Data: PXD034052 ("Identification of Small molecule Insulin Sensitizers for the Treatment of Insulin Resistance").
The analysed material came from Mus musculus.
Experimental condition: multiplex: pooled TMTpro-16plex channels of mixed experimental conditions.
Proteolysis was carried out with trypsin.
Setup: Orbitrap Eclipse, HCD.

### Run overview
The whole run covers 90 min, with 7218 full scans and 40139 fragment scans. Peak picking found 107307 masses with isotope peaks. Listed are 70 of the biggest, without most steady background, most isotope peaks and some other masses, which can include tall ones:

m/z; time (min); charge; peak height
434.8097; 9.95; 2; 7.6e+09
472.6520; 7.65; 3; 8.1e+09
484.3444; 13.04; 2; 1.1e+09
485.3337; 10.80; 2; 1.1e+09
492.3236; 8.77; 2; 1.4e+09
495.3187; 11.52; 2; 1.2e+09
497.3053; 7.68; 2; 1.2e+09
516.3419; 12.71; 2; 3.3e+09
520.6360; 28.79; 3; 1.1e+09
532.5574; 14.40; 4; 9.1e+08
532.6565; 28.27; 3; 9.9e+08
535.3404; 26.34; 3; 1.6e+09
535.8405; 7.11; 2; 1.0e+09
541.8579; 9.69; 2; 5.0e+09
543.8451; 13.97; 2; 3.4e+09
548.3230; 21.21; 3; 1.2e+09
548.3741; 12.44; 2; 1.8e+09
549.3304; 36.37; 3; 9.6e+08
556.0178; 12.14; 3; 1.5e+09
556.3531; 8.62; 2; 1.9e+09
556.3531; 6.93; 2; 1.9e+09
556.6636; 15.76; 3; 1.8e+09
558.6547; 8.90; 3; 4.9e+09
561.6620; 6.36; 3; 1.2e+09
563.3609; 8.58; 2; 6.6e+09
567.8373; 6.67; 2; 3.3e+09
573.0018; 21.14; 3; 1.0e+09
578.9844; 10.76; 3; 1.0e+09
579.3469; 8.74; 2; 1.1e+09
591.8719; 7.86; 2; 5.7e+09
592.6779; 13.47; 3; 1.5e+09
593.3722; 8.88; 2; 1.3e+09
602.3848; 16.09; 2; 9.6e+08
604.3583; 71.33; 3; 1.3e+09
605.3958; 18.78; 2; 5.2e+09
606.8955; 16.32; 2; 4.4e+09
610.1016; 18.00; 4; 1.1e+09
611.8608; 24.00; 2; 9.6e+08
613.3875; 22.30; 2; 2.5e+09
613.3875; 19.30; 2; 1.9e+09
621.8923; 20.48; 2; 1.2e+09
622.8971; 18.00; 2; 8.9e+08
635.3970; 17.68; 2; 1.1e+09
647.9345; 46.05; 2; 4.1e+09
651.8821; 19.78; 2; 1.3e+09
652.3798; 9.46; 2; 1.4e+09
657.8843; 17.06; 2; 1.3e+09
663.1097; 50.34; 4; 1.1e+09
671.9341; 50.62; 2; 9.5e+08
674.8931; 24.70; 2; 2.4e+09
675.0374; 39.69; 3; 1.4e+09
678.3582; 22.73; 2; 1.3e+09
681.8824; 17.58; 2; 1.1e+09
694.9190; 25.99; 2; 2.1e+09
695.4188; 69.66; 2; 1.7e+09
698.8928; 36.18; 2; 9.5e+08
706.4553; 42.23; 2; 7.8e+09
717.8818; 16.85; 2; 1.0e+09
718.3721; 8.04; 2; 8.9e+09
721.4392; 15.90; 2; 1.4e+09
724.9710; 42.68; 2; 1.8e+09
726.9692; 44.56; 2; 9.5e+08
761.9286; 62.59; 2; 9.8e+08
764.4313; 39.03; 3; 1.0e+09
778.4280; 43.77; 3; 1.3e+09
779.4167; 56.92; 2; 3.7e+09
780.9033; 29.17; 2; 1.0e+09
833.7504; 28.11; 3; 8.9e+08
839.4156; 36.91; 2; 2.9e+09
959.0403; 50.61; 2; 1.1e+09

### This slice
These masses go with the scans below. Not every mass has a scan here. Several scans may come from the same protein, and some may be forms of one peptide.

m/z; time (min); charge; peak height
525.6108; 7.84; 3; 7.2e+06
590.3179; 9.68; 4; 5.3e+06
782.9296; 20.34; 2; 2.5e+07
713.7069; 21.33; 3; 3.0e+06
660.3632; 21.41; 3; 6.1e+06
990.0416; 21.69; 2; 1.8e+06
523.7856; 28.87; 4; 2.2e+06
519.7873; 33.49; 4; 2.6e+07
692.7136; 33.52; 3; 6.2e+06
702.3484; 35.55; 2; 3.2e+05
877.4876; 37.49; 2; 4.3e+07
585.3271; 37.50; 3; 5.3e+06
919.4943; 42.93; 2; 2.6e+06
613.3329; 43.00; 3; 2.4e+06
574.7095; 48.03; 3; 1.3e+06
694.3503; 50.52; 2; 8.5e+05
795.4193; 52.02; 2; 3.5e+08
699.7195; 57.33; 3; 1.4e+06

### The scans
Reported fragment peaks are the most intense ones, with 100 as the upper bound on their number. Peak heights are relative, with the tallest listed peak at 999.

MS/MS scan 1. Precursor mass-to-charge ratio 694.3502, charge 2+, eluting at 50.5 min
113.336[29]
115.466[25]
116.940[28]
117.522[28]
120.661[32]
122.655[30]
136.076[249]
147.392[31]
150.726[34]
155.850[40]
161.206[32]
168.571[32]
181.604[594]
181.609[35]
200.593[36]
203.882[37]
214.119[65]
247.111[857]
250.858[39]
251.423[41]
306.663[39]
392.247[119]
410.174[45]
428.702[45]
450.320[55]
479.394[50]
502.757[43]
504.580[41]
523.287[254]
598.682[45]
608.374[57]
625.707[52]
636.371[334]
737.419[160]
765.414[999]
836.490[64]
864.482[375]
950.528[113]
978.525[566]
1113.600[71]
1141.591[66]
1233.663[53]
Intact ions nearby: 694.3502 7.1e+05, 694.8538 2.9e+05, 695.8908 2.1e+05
Interpreted peaks: y2 +PM at 247.111, y3 +Y at 410.174, b1 +[TMTpro]-S at 392.247, b2 +M at 523.287, b3 +L at 636.371, b4 +E at 765.414, b5 +V at 864.482, b6 +N at 978.525, b7 +Y at 1141.591, a3 at 608.374, a4 at 737.419, a5 at 836.490, a6 at 950.528, a7 at 1113.600, internal VN at 214.119, Imm-Y at 136.076
Call: [TMTpro]-SMLEVNYPM
Confidence in the match: 99%
Alternatives: none in contention
From: Actin-related protein 2 (Actr2, P61161)

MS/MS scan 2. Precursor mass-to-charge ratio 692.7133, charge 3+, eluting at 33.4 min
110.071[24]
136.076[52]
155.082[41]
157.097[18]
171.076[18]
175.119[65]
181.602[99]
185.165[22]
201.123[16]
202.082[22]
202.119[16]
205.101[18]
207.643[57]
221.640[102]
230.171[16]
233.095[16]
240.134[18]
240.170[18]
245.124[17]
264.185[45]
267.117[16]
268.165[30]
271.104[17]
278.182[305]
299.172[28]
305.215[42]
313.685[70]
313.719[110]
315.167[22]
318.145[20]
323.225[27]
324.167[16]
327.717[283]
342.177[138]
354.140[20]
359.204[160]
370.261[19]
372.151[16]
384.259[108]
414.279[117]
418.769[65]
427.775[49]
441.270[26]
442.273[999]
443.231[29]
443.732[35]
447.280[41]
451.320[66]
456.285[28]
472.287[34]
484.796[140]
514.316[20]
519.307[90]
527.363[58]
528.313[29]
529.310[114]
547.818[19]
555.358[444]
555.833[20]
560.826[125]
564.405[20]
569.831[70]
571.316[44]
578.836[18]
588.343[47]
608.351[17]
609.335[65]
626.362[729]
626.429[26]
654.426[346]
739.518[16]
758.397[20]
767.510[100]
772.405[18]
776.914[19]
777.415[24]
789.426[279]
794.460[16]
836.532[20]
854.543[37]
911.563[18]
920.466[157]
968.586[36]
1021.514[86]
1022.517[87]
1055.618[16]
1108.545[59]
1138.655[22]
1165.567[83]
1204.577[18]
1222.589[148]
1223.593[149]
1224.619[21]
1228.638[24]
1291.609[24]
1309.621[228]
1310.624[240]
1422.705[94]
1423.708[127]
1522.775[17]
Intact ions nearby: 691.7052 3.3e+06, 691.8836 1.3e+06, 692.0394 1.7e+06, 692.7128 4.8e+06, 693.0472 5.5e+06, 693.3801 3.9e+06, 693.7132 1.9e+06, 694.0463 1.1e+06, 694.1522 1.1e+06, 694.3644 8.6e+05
Interpreted peaks: y1 +R at 175.119, y3 +PS at 359.204, y4 +L at 472.287, y5 +G at 529.310, y6 +P at 626.362, y6++ at 313.685, y7 +Y at 789.426, y8 +M at 920.466, y9 +T at 1021.514, y10 +S at 1108.545, y11 +G at 1165.567, y12 +G at 1222.589, y13 +S at 1309.621, y14 +L at 1422.705, b1 +[TMTpro]-H at 442.273, b1++ at 221.640, b2 +I at 555.358, b2++ at 278.182, b3 +V at 654.426, b3++ at 327.717, b4 +L at 767.510, b4++ at 384.259, b5 +S at 854.543, b5++ at 427.775, b6 +G at 911.563, b6++ at 456.285, b7 +G at 968.586, b7++ at 484.796, b8 +S at 1055.618, b8++ at 528.313, b9++ +T at 578.836, y2-NH3 at 245.124, y3-NH3 at 342.177, y6-H2O at 608.351, y6-NH3 at 609.335, y7-NH3 at 772.405, y12-H2O at 1204.577, y13-H2O at 1291.609, b5-H2O at 836.532, b5-H2O++ at 418.769, b6-H2O++ at 447.280, b8-H2O++ at 519.307, b9-H2O at 1138.655, b9-H2O++ at 569.831, a1 at 414.279, a2 at 527.363, a3 at 626.429, a4 at 739.518, internal PG at 155.082, internal LS at 201.123, internal SGG at 202.082, internal TM-CO at 205.101, internal TM at 233.095, internal PGL at 268.165, internal LSGG at 315.167, internal YPG at 318.145, Imm-H at 110.071, Imm-Y at 136.076, cleaved tag at 305.215, y9 isotope at 1022.517, y12 isotope at 1223.593, y13 isotope at 1310.624, y14 isotope at 1423.708
Call: [TMTpro]-HIVLSGGSTMYPGLPSR
Confidence in the match: 99%
Alternatives: none in contention
From: Actin-related protein 2 (Actr2, P61161)

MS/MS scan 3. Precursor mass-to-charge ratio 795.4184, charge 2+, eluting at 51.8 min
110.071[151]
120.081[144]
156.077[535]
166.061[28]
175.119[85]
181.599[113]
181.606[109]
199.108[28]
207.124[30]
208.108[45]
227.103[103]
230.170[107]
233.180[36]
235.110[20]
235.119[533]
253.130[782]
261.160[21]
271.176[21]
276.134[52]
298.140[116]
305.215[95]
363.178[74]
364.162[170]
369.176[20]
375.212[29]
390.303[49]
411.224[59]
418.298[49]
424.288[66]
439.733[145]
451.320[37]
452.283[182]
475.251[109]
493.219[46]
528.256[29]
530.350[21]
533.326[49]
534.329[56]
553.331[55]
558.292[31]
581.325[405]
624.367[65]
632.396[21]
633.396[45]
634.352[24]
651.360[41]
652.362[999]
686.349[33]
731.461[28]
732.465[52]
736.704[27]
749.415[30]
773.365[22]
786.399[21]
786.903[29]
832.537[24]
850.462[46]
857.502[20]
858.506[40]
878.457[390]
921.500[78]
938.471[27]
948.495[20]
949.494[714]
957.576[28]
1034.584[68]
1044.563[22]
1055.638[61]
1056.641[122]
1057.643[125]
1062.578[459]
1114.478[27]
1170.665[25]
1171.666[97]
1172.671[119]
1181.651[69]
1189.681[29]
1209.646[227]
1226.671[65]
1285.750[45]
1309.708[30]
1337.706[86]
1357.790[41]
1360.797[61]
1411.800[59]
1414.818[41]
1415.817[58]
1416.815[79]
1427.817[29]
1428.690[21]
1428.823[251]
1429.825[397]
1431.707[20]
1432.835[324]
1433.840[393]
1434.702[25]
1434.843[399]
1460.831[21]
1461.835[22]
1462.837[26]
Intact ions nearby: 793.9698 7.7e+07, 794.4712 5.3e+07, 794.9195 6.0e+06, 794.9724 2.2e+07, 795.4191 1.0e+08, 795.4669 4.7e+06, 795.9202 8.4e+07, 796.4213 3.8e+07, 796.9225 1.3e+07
Interpreted peaks: y1 +H at 156.077, y2 +P at 253.130, y4 +FQ at 528.256, y8 at 938.471, b1 +[TMTpro]-F at 452.283, b2 +E at 581.325, b3 +A at 652.362, b4 +P at 749.415, b5 +E at 878.457, b6 +A at 949.494, b7 +L at 1062.578, b8 +F at 1209.646, b9 +Q at 1337.706, y2-H2O at 235.119, y3-H2O at 363.178, y3-NH3 at 364.162, b3-H2O at 634.352, b7-H2O at 1044.563, a1 at 424.288, a2 at 553.331, a3 at 624.367, a5 at 850.462, a6 at 921.500, a7 at 1034.584, a8 at 1181.651, a9 at 1309.708, precursor-NH3++ at 786.903, internal PE-CO at 199.108, internal PE at 227.103, internal LF at 261.160, internal FQ at 276.134, internal EAP at 298.140, internal APEA at 369.176, internal PEAL at 411.224, internal PEALF at 558.292, internal PEALFQ at 686.349, Imm-H at 110.071, Imm-F at 120.081, cleaved tag at 305.215
Call: [TMTpro]-FEAPEALFQPH
Confidence in the match: 99%
Alternatives: none in contention
From: Actin-related protein 2 (Actr2, P61161)

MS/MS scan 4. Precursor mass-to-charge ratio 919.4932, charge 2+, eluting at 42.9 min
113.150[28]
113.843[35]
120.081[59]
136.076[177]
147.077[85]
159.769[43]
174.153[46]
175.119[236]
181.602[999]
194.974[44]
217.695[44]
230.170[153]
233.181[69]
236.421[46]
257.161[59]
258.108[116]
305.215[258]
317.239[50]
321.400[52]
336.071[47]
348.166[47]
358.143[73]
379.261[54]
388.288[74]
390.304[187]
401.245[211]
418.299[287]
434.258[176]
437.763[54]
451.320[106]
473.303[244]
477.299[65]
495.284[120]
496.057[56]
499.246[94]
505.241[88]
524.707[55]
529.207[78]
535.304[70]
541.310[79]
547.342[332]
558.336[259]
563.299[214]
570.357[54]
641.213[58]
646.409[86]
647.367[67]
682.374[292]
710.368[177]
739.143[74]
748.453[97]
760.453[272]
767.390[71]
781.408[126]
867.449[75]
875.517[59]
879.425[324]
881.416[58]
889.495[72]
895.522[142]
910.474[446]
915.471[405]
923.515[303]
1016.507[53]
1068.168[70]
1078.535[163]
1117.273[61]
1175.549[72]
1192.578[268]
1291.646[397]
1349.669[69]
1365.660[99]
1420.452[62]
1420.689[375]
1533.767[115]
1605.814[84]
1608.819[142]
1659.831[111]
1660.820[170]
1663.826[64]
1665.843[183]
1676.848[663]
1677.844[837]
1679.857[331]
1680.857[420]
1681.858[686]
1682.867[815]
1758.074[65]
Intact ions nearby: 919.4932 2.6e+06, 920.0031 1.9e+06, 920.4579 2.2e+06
Interpreted peaks: y1 +R at 175.119, y5 at 558.336, y8 +PME at 915.471, y9 +Y at 1078.535, y10 +N at 1192.578, y11 +V at 1291.646, y12 +E at 1420.689, b1 +[TMTpro]-L at 418.299, b2 +E at 547.342, b3 +V at 646.409, b4 +N at 760.453, b5 +Y at 923.515, y2-NH3 at 257.161, y5-NH3 at 541.310, y10-NH3 at 1175.549, a1 at 390.304, a5 at 895.522, internal PME at 358.143, internal PMENG at 529.207, Imm-Y at 136.076, cleaved tag at 305.215
Call: [TMTpro]-LEVNYPMENGIVR
Confidence in the match: 99%
Alternatives: none in contention
From: Actin-related protein 2 (Actr2, P61161)

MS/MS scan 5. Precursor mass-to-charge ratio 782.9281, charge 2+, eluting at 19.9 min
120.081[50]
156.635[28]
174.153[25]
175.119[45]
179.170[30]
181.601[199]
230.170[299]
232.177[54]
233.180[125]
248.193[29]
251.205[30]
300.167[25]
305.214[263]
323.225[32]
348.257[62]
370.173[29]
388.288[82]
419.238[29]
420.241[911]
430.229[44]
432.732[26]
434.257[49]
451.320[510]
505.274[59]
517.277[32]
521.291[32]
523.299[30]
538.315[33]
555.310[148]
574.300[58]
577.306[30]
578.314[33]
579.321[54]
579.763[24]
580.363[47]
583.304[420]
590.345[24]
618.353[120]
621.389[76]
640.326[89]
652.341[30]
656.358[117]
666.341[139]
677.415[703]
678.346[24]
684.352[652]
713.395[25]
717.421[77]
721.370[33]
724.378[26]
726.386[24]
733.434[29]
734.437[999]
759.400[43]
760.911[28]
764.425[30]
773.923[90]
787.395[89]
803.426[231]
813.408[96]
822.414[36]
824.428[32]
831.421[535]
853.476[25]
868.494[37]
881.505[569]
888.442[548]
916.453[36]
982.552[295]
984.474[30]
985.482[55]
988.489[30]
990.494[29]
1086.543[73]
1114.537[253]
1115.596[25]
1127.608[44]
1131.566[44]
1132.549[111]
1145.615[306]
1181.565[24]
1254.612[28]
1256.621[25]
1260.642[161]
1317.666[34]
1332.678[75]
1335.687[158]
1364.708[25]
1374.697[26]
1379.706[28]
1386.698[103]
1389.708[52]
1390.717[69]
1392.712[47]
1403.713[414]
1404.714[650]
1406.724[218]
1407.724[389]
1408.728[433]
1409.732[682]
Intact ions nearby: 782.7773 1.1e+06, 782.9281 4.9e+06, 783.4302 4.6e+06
Interpreted peaks: y1 +K[TMTpro] at 451.320, y2 +E at 580.363, y3 +P at 677.415, y4 +G at 734.437, y5 +F at 881.505, y6 +T at 982.552, y7 +Y at 1145.615, b1 +[TMTpro]-D at 420.241, b2 +Y at 583.304, b3 +T at 684.352, b4 +F at 831.421, b5 +G at 888.442, b7 +PE at 1114.537, y7-H2O at 1127.608, b3-H2O at 666.341, b4-H2O at 813.408, a2 at 555.310, a3 at 656.358, a4 at 803.426, a7 at 1086.543, precursor-H2O++ at 773.923, Imm-F at 120.081, cleaved tag at 305.214
Call: [TMTpro]-DYTFGPEK[TMTpro]
Confidence in the match: 99%
Alternatives: none in contention
From: Actin-related protein 2 (Actr2, P61161)

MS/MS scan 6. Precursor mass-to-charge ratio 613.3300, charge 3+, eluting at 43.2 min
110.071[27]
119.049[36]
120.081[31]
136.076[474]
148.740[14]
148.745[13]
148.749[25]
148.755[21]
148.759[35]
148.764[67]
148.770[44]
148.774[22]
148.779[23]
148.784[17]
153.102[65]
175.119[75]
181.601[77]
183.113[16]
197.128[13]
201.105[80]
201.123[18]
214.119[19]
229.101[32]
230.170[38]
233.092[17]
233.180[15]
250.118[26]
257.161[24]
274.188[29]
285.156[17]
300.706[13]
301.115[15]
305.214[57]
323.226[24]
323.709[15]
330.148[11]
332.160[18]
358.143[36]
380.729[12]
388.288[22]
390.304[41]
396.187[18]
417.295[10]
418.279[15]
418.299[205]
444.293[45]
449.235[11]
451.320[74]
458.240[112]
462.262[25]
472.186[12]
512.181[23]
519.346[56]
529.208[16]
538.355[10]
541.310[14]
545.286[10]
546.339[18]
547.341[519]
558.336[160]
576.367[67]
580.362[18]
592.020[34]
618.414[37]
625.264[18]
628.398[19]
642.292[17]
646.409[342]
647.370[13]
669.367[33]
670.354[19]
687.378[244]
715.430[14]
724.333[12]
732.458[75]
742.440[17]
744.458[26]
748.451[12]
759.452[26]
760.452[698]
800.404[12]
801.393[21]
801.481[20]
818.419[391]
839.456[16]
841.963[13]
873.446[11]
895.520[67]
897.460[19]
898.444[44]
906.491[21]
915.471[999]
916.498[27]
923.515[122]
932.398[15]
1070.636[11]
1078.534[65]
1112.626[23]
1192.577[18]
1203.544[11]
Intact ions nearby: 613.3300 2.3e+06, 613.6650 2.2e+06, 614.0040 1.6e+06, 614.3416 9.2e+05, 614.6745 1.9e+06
The same neutral mass as scan 4, at another charge and at about the same time. Shared peaks include that scan's b3, b4, b5, y1, y5, y8, y9 and y10.
Interpreted peaks: y1 +R at 175.119, y2 +V at 274.188, y4 +GI at 444.293, y5 +N at 558.336, y6 +E at 687.378, y7 +M at 818.419, y8 +P at 915.471, y8++ at 458.240, y9 +Y at 1078.534, y10 +N at 1192.577, b1 +[TMTpro]-L at 418.299, b2 +E at 547.341, b3 +V at 646.409, b4 +N at 760.452, b5 +Y at 923.515, y2-NH3 at 257.161, y5-NH3 at 541.310, y6-H2O at 669.367, y6-NH3 at 670.354, y7-H2O at 800.404, y7-NH3 at 801.393, y8-H2O at 897.460, y8-NH3 at 898.444, y8-H2O++ at 449.235, b3-H2O at 628.398, b4-H2O at 742.440, b5-NH3 at 906.491, a1 at 390.304, a2 at 519.346, a3 at 618.414, a4 at 732.458, a5 at 895.520, internal PM-CO at 201.105, internal VN at 214.119, internal PM at 229.101, internal NGI at 285.156, internal ENG at 301.115, internal PME at 358.143, internal PMEN at 472.186, internal PMENG at 529.208, internal PMENGI at 642.292, Imm-Y at 136.076, cleaved tag at 305.214
Call: [TMTpro]-LEVNYPMENGIVR
Confidence in the match: 99%
Alternatives: none in contention
From: Actin-related protein 2 (Actr2, P61161)

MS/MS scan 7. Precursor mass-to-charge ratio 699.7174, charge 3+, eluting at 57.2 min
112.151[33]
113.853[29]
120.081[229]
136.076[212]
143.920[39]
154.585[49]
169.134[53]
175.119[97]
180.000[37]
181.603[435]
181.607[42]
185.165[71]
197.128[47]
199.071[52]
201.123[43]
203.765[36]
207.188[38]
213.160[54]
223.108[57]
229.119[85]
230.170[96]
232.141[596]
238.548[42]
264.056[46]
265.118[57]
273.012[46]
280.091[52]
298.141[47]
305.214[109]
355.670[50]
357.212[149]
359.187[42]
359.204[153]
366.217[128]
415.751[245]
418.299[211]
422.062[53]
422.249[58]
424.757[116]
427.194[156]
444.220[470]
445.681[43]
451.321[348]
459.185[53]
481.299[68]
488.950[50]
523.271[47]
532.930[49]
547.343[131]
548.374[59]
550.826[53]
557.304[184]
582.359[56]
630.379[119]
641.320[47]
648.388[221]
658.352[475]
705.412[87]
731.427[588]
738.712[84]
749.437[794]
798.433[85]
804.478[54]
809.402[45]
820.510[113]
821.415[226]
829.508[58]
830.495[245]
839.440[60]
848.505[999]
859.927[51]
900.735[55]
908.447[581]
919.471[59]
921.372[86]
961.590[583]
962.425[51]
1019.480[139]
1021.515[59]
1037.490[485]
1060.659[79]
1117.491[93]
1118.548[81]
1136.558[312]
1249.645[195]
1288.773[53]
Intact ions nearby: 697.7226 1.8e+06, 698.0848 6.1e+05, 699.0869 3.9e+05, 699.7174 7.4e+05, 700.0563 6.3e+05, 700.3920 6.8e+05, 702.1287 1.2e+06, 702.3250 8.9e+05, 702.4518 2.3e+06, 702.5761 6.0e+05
Interpreted peaks: y1 +R at 175.119, y2 +G at 232.141, y4 +PD at 444.220, y5 +L at 557.304, y6 +T at 658.352, y7 +Y at 821.415, y8 +S at 908.447, y9 +E at 1037.490, y10 +V at 1136.558, y11 +L at 1249.645, b1 +[TMTpro]-L at 418.299, b2 +E at 547.343, b3 +T at 648.388, b4 +T at 749.437, b5 +V at 848.505, b6 +L at 961.590, b7 +V at 1060.659, y4-NH3 at 427.194, y6-NH3 at 641.320, y9-H2O at 1019.480, y10-H2O at 1118.548, b3-H2O at 630.379, b4-H2O at 731.427, b5-H2O at 830.495, a5 at 820.510, internal VL-CO at 185.165, internal TV at 201.123, internal VL at 213.160, internal VE at 229.119, internal YT at 265.118, Imm-Y at 136.076, cleaved tag at 305.214
Call: [TMTpro]-LETTVLVESYTLPDGR
Confidence in the match: 99%
Alternatives: none in contention
From: Actin-related protein 2 (Actr2, P61161)

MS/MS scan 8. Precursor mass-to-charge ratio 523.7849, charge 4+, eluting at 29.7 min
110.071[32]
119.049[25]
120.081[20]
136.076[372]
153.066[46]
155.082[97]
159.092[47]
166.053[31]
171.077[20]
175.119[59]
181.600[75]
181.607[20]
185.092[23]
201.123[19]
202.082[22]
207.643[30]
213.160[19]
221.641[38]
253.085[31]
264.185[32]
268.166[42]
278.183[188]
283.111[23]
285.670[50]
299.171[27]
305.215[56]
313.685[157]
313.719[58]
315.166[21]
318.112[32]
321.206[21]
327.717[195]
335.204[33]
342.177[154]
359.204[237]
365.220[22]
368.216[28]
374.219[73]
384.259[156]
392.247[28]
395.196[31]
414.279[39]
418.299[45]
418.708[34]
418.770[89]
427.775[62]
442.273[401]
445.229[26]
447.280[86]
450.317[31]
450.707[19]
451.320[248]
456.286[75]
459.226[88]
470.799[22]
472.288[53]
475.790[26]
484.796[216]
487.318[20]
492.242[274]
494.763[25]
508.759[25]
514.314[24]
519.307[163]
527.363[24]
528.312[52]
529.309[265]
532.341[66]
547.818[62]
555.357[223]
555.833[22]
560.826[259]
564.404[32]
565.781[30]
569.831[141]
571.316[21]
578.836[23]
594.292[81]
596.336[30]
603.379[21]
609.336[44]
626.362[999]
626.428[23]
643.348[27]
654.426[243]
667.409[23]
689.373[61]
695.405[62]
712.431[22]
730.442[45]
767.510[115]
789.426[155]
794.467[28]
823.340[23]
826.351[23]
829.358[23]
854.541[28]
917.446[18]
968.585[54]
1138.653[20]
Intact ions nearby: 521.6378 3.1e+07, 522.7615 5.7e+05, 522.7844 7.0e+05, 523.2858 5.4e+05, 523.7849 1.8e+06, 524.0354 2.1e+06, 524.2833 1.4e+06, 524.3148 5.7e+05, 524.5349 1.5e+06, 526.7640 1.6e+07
Compared with scan 2, this peptide measures about 15.99 Da heavier. The peaks in common include scan 2's b9++, y1, y3, y4, y5, y6, y6++ and y7.
Interpreted peaks: y1 +R at 175.119, y3 +PS at 359.204, y4 +L at 472.288, y5 +G at 529.309, y6 +P at 626.362, y6++ at 313.685, y7 +Y at 789.426, b1 +[TMTpro]-H at 442.273, b1++ at 221.641, b2 +I at 555.357, b2++ at 278.183, b3 +V at 654.426, b3++ at 327.717, b4 +L at 767.510, b4++ at 384.259, b5 +S at 854.541, b5++ at 427.775, b6++ +G at 456.286, b7 +G at 968.585, b7++ at 484.796, b8++ +S at 528.312, b9++ +T at 578.836, y3-NH3 at 342.177, y6-NH3 at 609.336, b5-H2O++ at 418.770, b6-H2O++ at 447.280, b7-H2O++ at 475.790, b8-H2O++ at 519.307, b9-H2O at 1138.653, b9-H2O++ at 569.831, b10-H2O++ at 643.348, a1 at 414.279, a2 at 527.363, a3 at 626.428, internal PG at 155.082, internal PS at 185.092, internal LS at 201.123, internal SGG at 202.082, internal IV at 213.160, internal PGL at 268.166, internal LSGG at 315.166, internal PGLP at 365.220, Imm-H at 110.071, Imm-Y at 136.076, cleaved tag at 305.215
Call: [TMTpro]-HIVLSGGSTM[Oxidation]YPGLPSR
Confidence in the match: 99%
Alternatives: none in contention
From: Actin-related protein 2 (Actr2, P61161)

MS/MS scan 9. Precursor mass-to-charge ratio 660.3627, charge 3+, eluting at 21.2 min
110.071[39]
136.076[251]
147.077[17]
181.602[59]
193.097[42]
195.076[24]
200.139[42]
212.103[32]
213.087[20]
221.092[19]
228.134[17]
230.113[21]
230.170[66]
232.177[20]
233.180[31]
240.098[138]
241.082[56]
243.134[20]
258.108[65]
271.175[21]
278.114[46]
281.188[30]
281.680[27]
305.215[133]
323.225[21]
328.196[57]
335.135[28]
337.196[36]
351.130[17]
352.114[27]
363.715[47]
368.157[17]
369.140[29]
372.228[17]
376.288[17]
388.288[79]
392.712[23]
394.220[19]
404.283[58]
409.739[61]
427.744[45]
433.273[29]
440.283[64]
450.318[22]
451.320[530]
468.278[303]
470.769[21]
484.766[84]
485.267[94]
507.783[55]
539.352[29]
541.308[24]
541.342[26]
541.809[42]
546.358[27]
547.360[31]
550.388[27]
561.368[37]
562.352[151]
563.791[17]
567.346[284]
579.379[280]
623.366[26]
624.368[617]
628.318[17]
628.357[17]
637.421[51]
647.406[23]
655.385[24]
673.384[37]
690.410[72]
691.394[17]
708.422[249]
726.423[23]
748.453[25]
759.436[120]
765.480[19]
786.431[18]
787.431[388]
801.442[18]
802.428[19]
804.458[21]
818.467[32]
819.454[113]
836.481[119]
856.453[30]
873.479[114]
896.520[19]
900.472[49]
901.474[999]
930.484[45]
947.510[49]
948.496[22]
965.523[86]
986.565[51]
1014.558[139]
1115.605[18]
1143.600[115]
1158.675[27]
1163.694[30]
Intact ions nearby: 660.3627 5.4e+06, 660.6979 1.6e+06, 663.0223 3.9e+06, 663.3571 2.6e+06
Interpreted peaks: y1 +K[TMTpro] at 451.320, y2 +Q at 579.379, y3 +E at 708.422, y4 +Q at 836.481, y5 +E at 965.523, b1 +[TMTpro]-Y at 468.278, b2 +V at 567.346, b3 +G at 624.368, b4 +Y at 787.431, b5 +N at 901.474, b6 +I at 1014.558, b7 +E at 1143.600, y2-H2O at 561.368, y2-NH3 at 562.352, y2-NH3++ at 281.680, y3-H2O at 690.410, y3-NH3 at 691.394, y4-H2O at 818.467, y4-NH3 at 819.454, y4-H2O++ at 409.739, y5-H2O at 947.510, y5-NH3 at 948.496, a1 at 440.283, a2 at 539.352, a4 at 759.436, a5 at 873.479, a6 at 986.565, a7 at 1115.605, internal GY-CO at 193.097, internal NI-CO at 200.139, internal GY at 221.092, internal NI at 228.134, internal EQ-CO at 230.113, internal EQ-H2O at 240.098, internal IE at 243.134, internal EQ at 258.108, internal YN at 278.114, internal GYN at 335.135, Imm-Y at 136.076, cleaved tag at 305.215
Call: [TMTpro]-YVGYNIEQEQK[TMTpro]
Confidence in the match: 99%
Alternatives: none in contention
From: Actin-related protein 2 (Actr2, P61161)

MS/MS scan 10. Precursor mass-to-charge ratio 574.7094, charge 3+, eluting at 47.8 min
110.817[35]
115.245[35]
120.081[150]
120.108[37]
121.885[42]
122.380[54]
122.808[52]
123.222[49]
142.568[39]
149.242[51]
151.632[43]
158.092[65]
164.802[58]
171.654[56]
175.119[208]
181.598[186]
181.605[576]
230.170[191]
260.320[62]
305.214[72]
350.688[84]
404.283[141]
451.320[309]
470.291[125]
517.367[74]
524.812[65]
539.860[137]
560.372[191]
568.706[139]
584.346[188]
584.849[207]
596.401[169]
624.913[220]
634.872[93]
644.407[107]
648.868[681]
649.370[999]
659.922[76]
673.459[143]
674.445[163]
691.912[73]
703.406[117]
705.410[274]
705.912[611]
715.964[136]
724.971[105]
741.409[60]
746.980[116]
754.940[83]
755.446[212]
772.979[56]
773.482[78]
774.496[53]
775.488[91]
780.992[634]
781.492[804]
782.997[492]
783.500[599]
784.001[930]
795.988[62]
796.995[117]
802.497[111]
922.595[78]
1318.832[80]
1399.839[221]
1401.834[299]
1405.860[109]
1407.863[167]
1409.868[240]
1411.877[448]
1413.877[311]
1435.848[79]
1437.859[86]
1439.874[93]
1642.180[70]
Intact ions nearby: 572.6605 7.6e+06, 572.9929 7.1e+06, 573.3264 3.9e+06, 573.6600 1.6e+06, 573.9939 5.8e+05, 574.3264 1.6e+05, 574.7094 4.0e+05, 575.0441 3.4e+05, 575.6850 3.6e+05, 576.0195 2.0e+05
Interpreted peaks: y1 +R at 175.119, y6 at 644.407, y9 +LEK[TMTpro] at 1318.832, y9++ at 659.922, b1 +[TMTpro]-V at 404.283, b2 +L at 517.367, b4++ +EK[TMTpro] at 539.860, b5++ +L at 596.401, b6++ +G at 624.913, b7++ +V at 674.445, b8++ +T at 724.971, y1-NH3 at 158.092, b8-H2O++ at 715.964, precursor-H2O+++ at 568.706, cleaved tag at 305.214
Call: [TMTpro]-VLEK[TMTpro]LGVTVR
Confidence in the match: 90%
Alternatives: none in contention
From: Actin-related protein 2 (Actr2, P61161)

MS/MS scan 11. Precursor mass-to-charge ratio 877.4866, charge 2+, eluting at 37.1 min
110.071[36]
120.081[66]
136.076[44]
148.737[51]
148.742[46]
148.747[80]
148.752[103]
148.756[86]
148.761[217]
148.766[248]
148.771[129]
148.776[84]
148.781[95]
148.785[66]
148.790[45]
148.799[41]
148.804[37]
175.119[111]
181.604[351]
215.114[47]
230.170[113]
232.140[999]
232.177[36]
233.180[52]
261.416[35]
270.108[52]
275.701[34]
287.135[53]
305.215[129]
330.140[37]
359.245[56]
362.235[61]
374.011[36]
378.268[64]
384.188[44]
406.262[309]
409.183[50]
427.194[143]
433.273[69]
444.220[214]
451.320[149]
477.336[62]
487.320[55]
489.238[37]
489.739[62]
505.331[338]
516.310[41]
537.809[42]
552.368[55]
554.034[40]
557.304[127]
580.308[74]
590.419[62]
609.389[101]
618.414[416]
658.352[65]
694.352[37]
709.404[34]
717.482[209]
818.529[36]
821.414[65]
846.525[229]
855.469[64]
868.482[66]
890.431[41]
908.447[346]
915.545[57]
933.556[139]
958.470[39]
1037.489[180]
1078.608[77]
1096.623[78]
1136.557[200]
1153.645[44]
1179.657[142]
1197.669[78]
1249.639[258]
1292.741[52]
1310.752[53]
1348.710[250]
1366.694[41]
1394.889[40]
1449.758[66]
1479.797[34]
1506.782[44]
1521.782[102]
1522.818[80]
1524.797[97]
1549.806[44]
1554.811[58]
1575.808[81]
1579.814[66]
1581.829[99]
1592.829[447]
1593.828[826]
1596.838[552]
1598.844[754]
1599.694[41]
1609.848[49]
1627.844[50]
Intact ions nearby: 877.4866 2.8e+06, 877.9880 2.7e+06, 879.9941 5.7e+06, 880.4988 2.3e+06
Against scan 7, this peptide measures about 343.17 Da lighter. Recurring here: scan 7's y4, y5, y6, y7, y8, y9, y10 and y11. Moved by the same mass: scan 7's b4 to 406.262 (b1 here), b5 to 505.331 (b2 here), b6 to 618.414 (b3 here), b7 to 717.482 (b4 here).
Interpreted peaks: y1 +R at 175.119, y2 +G at 232.140, y4 +PD at 444.220, y5 +L at 557.304, y6 +T at 658.352, y7 +Y at 821.414, y8 +S at 908.447, y9 +E at 1037.489, y10 +V at 1136.557, y11 +L at 1249.639, y12 +V at 1348.710, b1 +[TMTpro]-T at 406.262, b2 +V at 505.331, b3 +L at 618.414, b4 +V at 717.482, b5 +E at 846.525, b6 +S at 933.556, b7 +Y at 1096.623, b8 +T at 1197.669, b9 +L at 1310.752, b11 +PD at 1522.818, y2-NH3 at 215.114, y3-NH3 at 330.140, y4-NH3 at 427.194, y8-H2O at 890.431, b2-H2O at 487.320, b6-H2O at 915.545, b7-H2O at 1078.608, b8-H2O at 1179.657, b9-H2O at 1292.741, a1 at 378.268, a2 at 477.336, a3 at 590.419, a5 at 818.529, precursor-H2O++ at 868.482, internal PDG at 270.108, Imm-Y at 136.076, cleaved tag at 305.215
Call: [TMTpro]-TVLVESYTLPDGR
Confidence in the match: 99%
Alternatives: none in contention
From: Actin-related protein 2 (Actr2, P61161)

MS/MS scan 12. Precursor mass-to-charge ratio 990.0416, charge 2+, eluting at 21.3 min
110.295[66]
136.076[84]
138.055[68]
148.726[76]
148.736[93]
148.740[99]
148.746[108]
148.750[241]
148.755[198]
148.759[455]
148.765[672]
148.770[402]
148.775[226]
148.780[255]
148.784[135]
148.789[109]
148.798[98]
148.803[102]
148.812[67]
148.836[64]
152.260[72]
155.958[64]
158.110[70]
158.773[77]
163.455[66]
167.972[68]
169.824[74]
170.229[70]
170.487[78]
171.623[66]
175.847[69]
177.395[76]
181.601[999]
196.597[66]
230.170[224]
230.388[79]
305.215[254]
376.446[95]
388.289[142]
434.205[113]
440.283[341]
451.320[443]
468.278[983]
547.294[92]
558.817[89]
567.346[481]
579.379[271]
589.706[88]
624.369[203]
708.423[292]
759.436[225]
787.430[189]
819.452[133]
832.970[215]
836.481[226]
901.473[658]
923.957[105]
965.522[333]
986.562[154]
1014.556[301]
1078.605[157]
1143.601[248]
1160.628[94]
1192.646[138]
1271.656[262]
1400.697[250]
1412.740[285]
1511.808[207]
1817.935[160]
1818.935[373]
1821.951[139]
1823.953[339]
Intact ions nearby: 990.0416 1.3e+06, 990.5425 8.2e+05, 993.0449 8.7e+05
Same neutral mass as scan 9, at another charge and at about the same time. Shared peaks include that scan's b5, b6, b7, y1, y2, y3, y4 and y5.
Interpreted peaks: y1 +K[TMTpro] at 451.320, y2 +Q at 579.379, y3 +E at 708.423, y4 +Q at 836.481, y5 +E at 965.522, y6 +I at 1078.605, y7 +N at 1192.646, y9 +GY at 1412.740, y10 +V at 1511.808, b1 +[TMTpro]-Y at 468.278, b2 +V at 567.346, b3 +G at 624.369, b4 +Y at 787.430, b5 +N at 901.473, b6 +I at 1014.556, b7 +E at 1143.601, b8 +Q at 1271.656, b9 +E at 1400.697, y4-NH3 at 819.452, a1 at 440.283, a4 at 759.436, a6 at 986.562, internal VGYN at 434.205, Imm-Y at 136.076, cleaved tag at 305.215
Call: [TMTpro]-YVGYNIEQEQK[TMTpro]
Confidence in the match: 99%
Alternatives: none in contention
From: Actin-related protein 2 (Actr2, P61161)

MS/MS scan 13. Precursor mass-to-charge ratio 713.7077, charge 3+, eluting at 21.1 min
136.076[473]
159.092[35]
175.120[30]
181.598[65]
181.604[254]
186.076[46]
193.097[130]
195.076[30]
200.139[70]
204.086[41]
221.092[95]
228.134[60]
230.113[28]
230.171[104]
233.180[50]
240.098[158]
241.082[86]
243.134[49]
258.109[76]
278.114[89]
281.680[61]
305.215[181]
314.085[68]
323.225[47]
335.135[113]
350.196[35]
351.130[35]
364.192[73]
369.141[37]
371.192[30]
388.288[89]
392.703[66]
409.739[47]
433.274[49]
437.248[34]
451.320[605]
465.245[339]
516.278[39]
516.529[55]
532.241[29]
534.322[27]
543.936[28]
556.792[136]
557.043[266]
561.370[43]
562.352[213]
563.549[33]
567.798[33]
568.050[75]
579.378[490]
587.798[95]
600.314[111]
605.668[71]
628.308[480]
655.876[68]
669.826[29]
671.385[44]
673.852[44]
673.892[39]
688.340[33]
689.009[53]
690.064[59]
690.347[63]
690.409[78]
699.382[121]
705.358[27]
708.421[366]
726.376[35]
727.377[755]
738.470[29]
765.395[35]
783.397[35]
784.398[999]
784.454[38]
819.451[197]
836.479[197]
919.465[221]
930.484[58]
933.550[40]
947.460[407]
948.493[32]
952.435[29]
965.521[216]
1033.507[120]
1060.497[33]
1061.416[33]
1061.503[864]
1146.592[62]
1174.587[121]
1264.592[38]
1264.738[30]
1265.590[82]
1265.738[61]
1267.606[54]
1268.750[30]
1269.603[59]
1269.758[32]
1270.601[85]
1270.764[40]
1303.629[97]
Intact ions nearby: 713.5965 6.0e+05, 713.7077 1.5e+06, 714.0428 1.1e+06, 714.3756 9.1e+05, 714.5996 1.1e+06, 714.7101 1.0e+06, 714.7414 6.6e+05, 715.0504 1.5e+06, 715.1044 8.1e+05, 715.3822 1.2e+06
Against scan 12, this peptide measures about 160.03 Da heavier. The peaks in common include that scan's y1, y2, y3, y4 and y5. Moved by the same mass: that scan's b1 to 628.308 (b2 here), b2 to 727.377 (b3 here), b3 to 784.398 (b4 here), b4 to 947.460 (b5 here), b5 to 1061.503 (b6 here).
Interpreted peaks: y1 +K[TMTpro] at 451.320, y2 +Q at 579.378, y3 +E at 708.421, y4 +Q at 836.479, y5 +E at 965.521, b1 +[TMTpro]-C[Carbamidomethyl] at 465.245, b2 +Y at 628.308, b3 +V at 727.377, b4 +G at 784.398, b5 +Y at 947.460, b6 +N at 1061.503, b7 +I at 1174.587, b8 +E at 1303.629, y2-H2O at 561.370, y2-NH3 at 562.352, y2-NH3++ at 281.680, y3-H2O at 690.409, y4-NH3 at 819.451, y4-H2O++ at 409.739, y5-NH3 at 948.493, a1 at 437.248, a2 at 600.314, a3 at 699.382, a5 at 919.465, a6 at 1033.507, a7 at 1146.592, internal GY-CO at 193.097, internal NI-CO at 200.139, internal GY at 221.092, internal NI at 228.134, internal EQ-CO at 230.113, internal EQ-H2O at 240.098, internal IE at 243.134, internal EQ at 258.109, internal YN at 278.114, internal GYN at 335.135, internal IEQ at 371.192, Imm-Y at 136.076, cleaved tag at 305.215
Call: [TMTpro]-C[Carbamidomethyl]YVGYNIEQEQK[TMTpro]
Confidence in the match: 99%
Alternatives: none in contention
From: Actin-related protein 2 (Actr2, P61161)

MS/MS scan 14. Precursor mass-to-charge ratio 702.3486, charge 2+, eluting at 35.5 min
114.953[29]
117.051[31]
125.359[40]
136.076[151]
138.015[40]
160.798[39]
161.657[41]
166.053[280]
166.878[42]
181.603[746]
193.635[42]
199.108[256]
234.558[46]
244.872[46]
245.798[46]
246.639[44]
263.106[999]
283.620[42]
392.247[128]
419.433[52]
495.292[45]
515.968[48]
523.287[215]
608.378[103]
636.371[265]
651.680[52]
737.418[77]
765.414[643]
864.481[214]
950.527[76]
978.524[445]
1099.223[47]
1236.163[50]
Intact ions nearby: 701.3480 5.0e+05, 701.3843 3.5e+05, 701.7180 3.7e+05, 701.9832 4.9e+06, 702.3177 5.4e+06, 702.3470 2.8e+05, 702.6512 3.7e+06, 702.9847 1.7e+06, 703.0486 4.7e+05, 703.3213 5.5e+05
Relative to scan 1, the neutral mass is about 16.00 Da heavier. Recurring here: scan 1's b1, b2, b3, b4, b5 and b6. Moved by the same mass: that scan's y2 to 263.106.
Interpreted peaks: y1 +M[Oxidation] at 166.053, y2 +P at 263.106, b1 +[TMTpro]-S at 392.247, b2 +M at 523.287, b3 +L at 636.371, b4 +E at 765.414, b5 +V at 864.481, b6 +N at 978.524, y2-CH4SO at 199.108, a2 at 495.292, a3 at 608.378, a4 at 737.418, a6 at 950.527, Imm-Y at 136.076
Call: [TMTpro]-SMLEVNYPM[Oxidation]
Confidence in the match: 99%
Alternatives: none in contention
From: Actin-related protein 2 (Actr2, P61161)

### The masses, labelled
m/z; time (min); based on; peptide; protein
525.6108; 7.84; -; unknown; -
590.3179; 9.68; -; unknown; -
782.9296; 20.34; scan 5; [TMTpro]-DYTFGPEK[TMTpro]; Actr2
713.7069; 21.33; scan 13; [TMTpro]-C[Carbamidomethyl]YVGYNIEQEQK[TMTpro]; Actr2
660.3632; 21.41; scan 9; [TMTpro]-YVGYNIEQEQK[TMTpro]; Actr2
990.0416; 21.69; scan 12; [TMTpro]-YVGYNIEQEQK[TMTpro]; Actr2
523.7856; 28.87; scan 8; [TMTpro]-HIVLSGGSTM[Oxidation]YPGLPSR; Actr2
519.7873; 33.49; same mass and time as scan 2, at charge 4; [TMTpro]-HIVLSGGSTMYPGLPSR; Actr2
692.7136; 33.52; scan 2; [TMTpro]-HIVLSGGSTMYPGLPSR; Actr2
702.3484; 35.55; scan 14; [TMTpro]-SMLEVNYPM[Oxidation]; Actr2
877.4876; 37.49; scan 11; [TMTpro]-TVLVESYTLPDGR; Actr2
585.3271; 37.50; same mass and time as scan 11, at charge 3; [TMTpro]-TVLVESYTLPDGR; Actr2
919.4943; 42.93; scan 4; [TMTpro]-LEVNYPMENGIVR; Actr2
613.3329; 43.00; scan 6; [TMTpro]-LEVNYPMENGIVR; Actr2
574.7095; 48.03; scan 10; [TMTpro]-VLEK[TMTpro]LGVTVR; Actr2
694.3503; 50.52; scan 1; [TMTpro]-SMLEVNYPM; Actr2
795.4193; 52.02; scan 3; [TMTpro]-FEAPEALFQPH; Actr2
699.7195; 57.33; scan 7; [TMTpro]-LETTVLVESYTLPDGR; Actr2

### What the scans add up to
- Scans 1, 2, 3, 4, 5, 6, 7, 8, 9, 10, 11, 12, 13 and 14: 10 peptides of Actin-related protein 2 (Actr2, P61161). These scans cover residues 66-80, 90-97, 221-232, 235-250, 259-269, 300-316 and 385-394 of its 394 residues.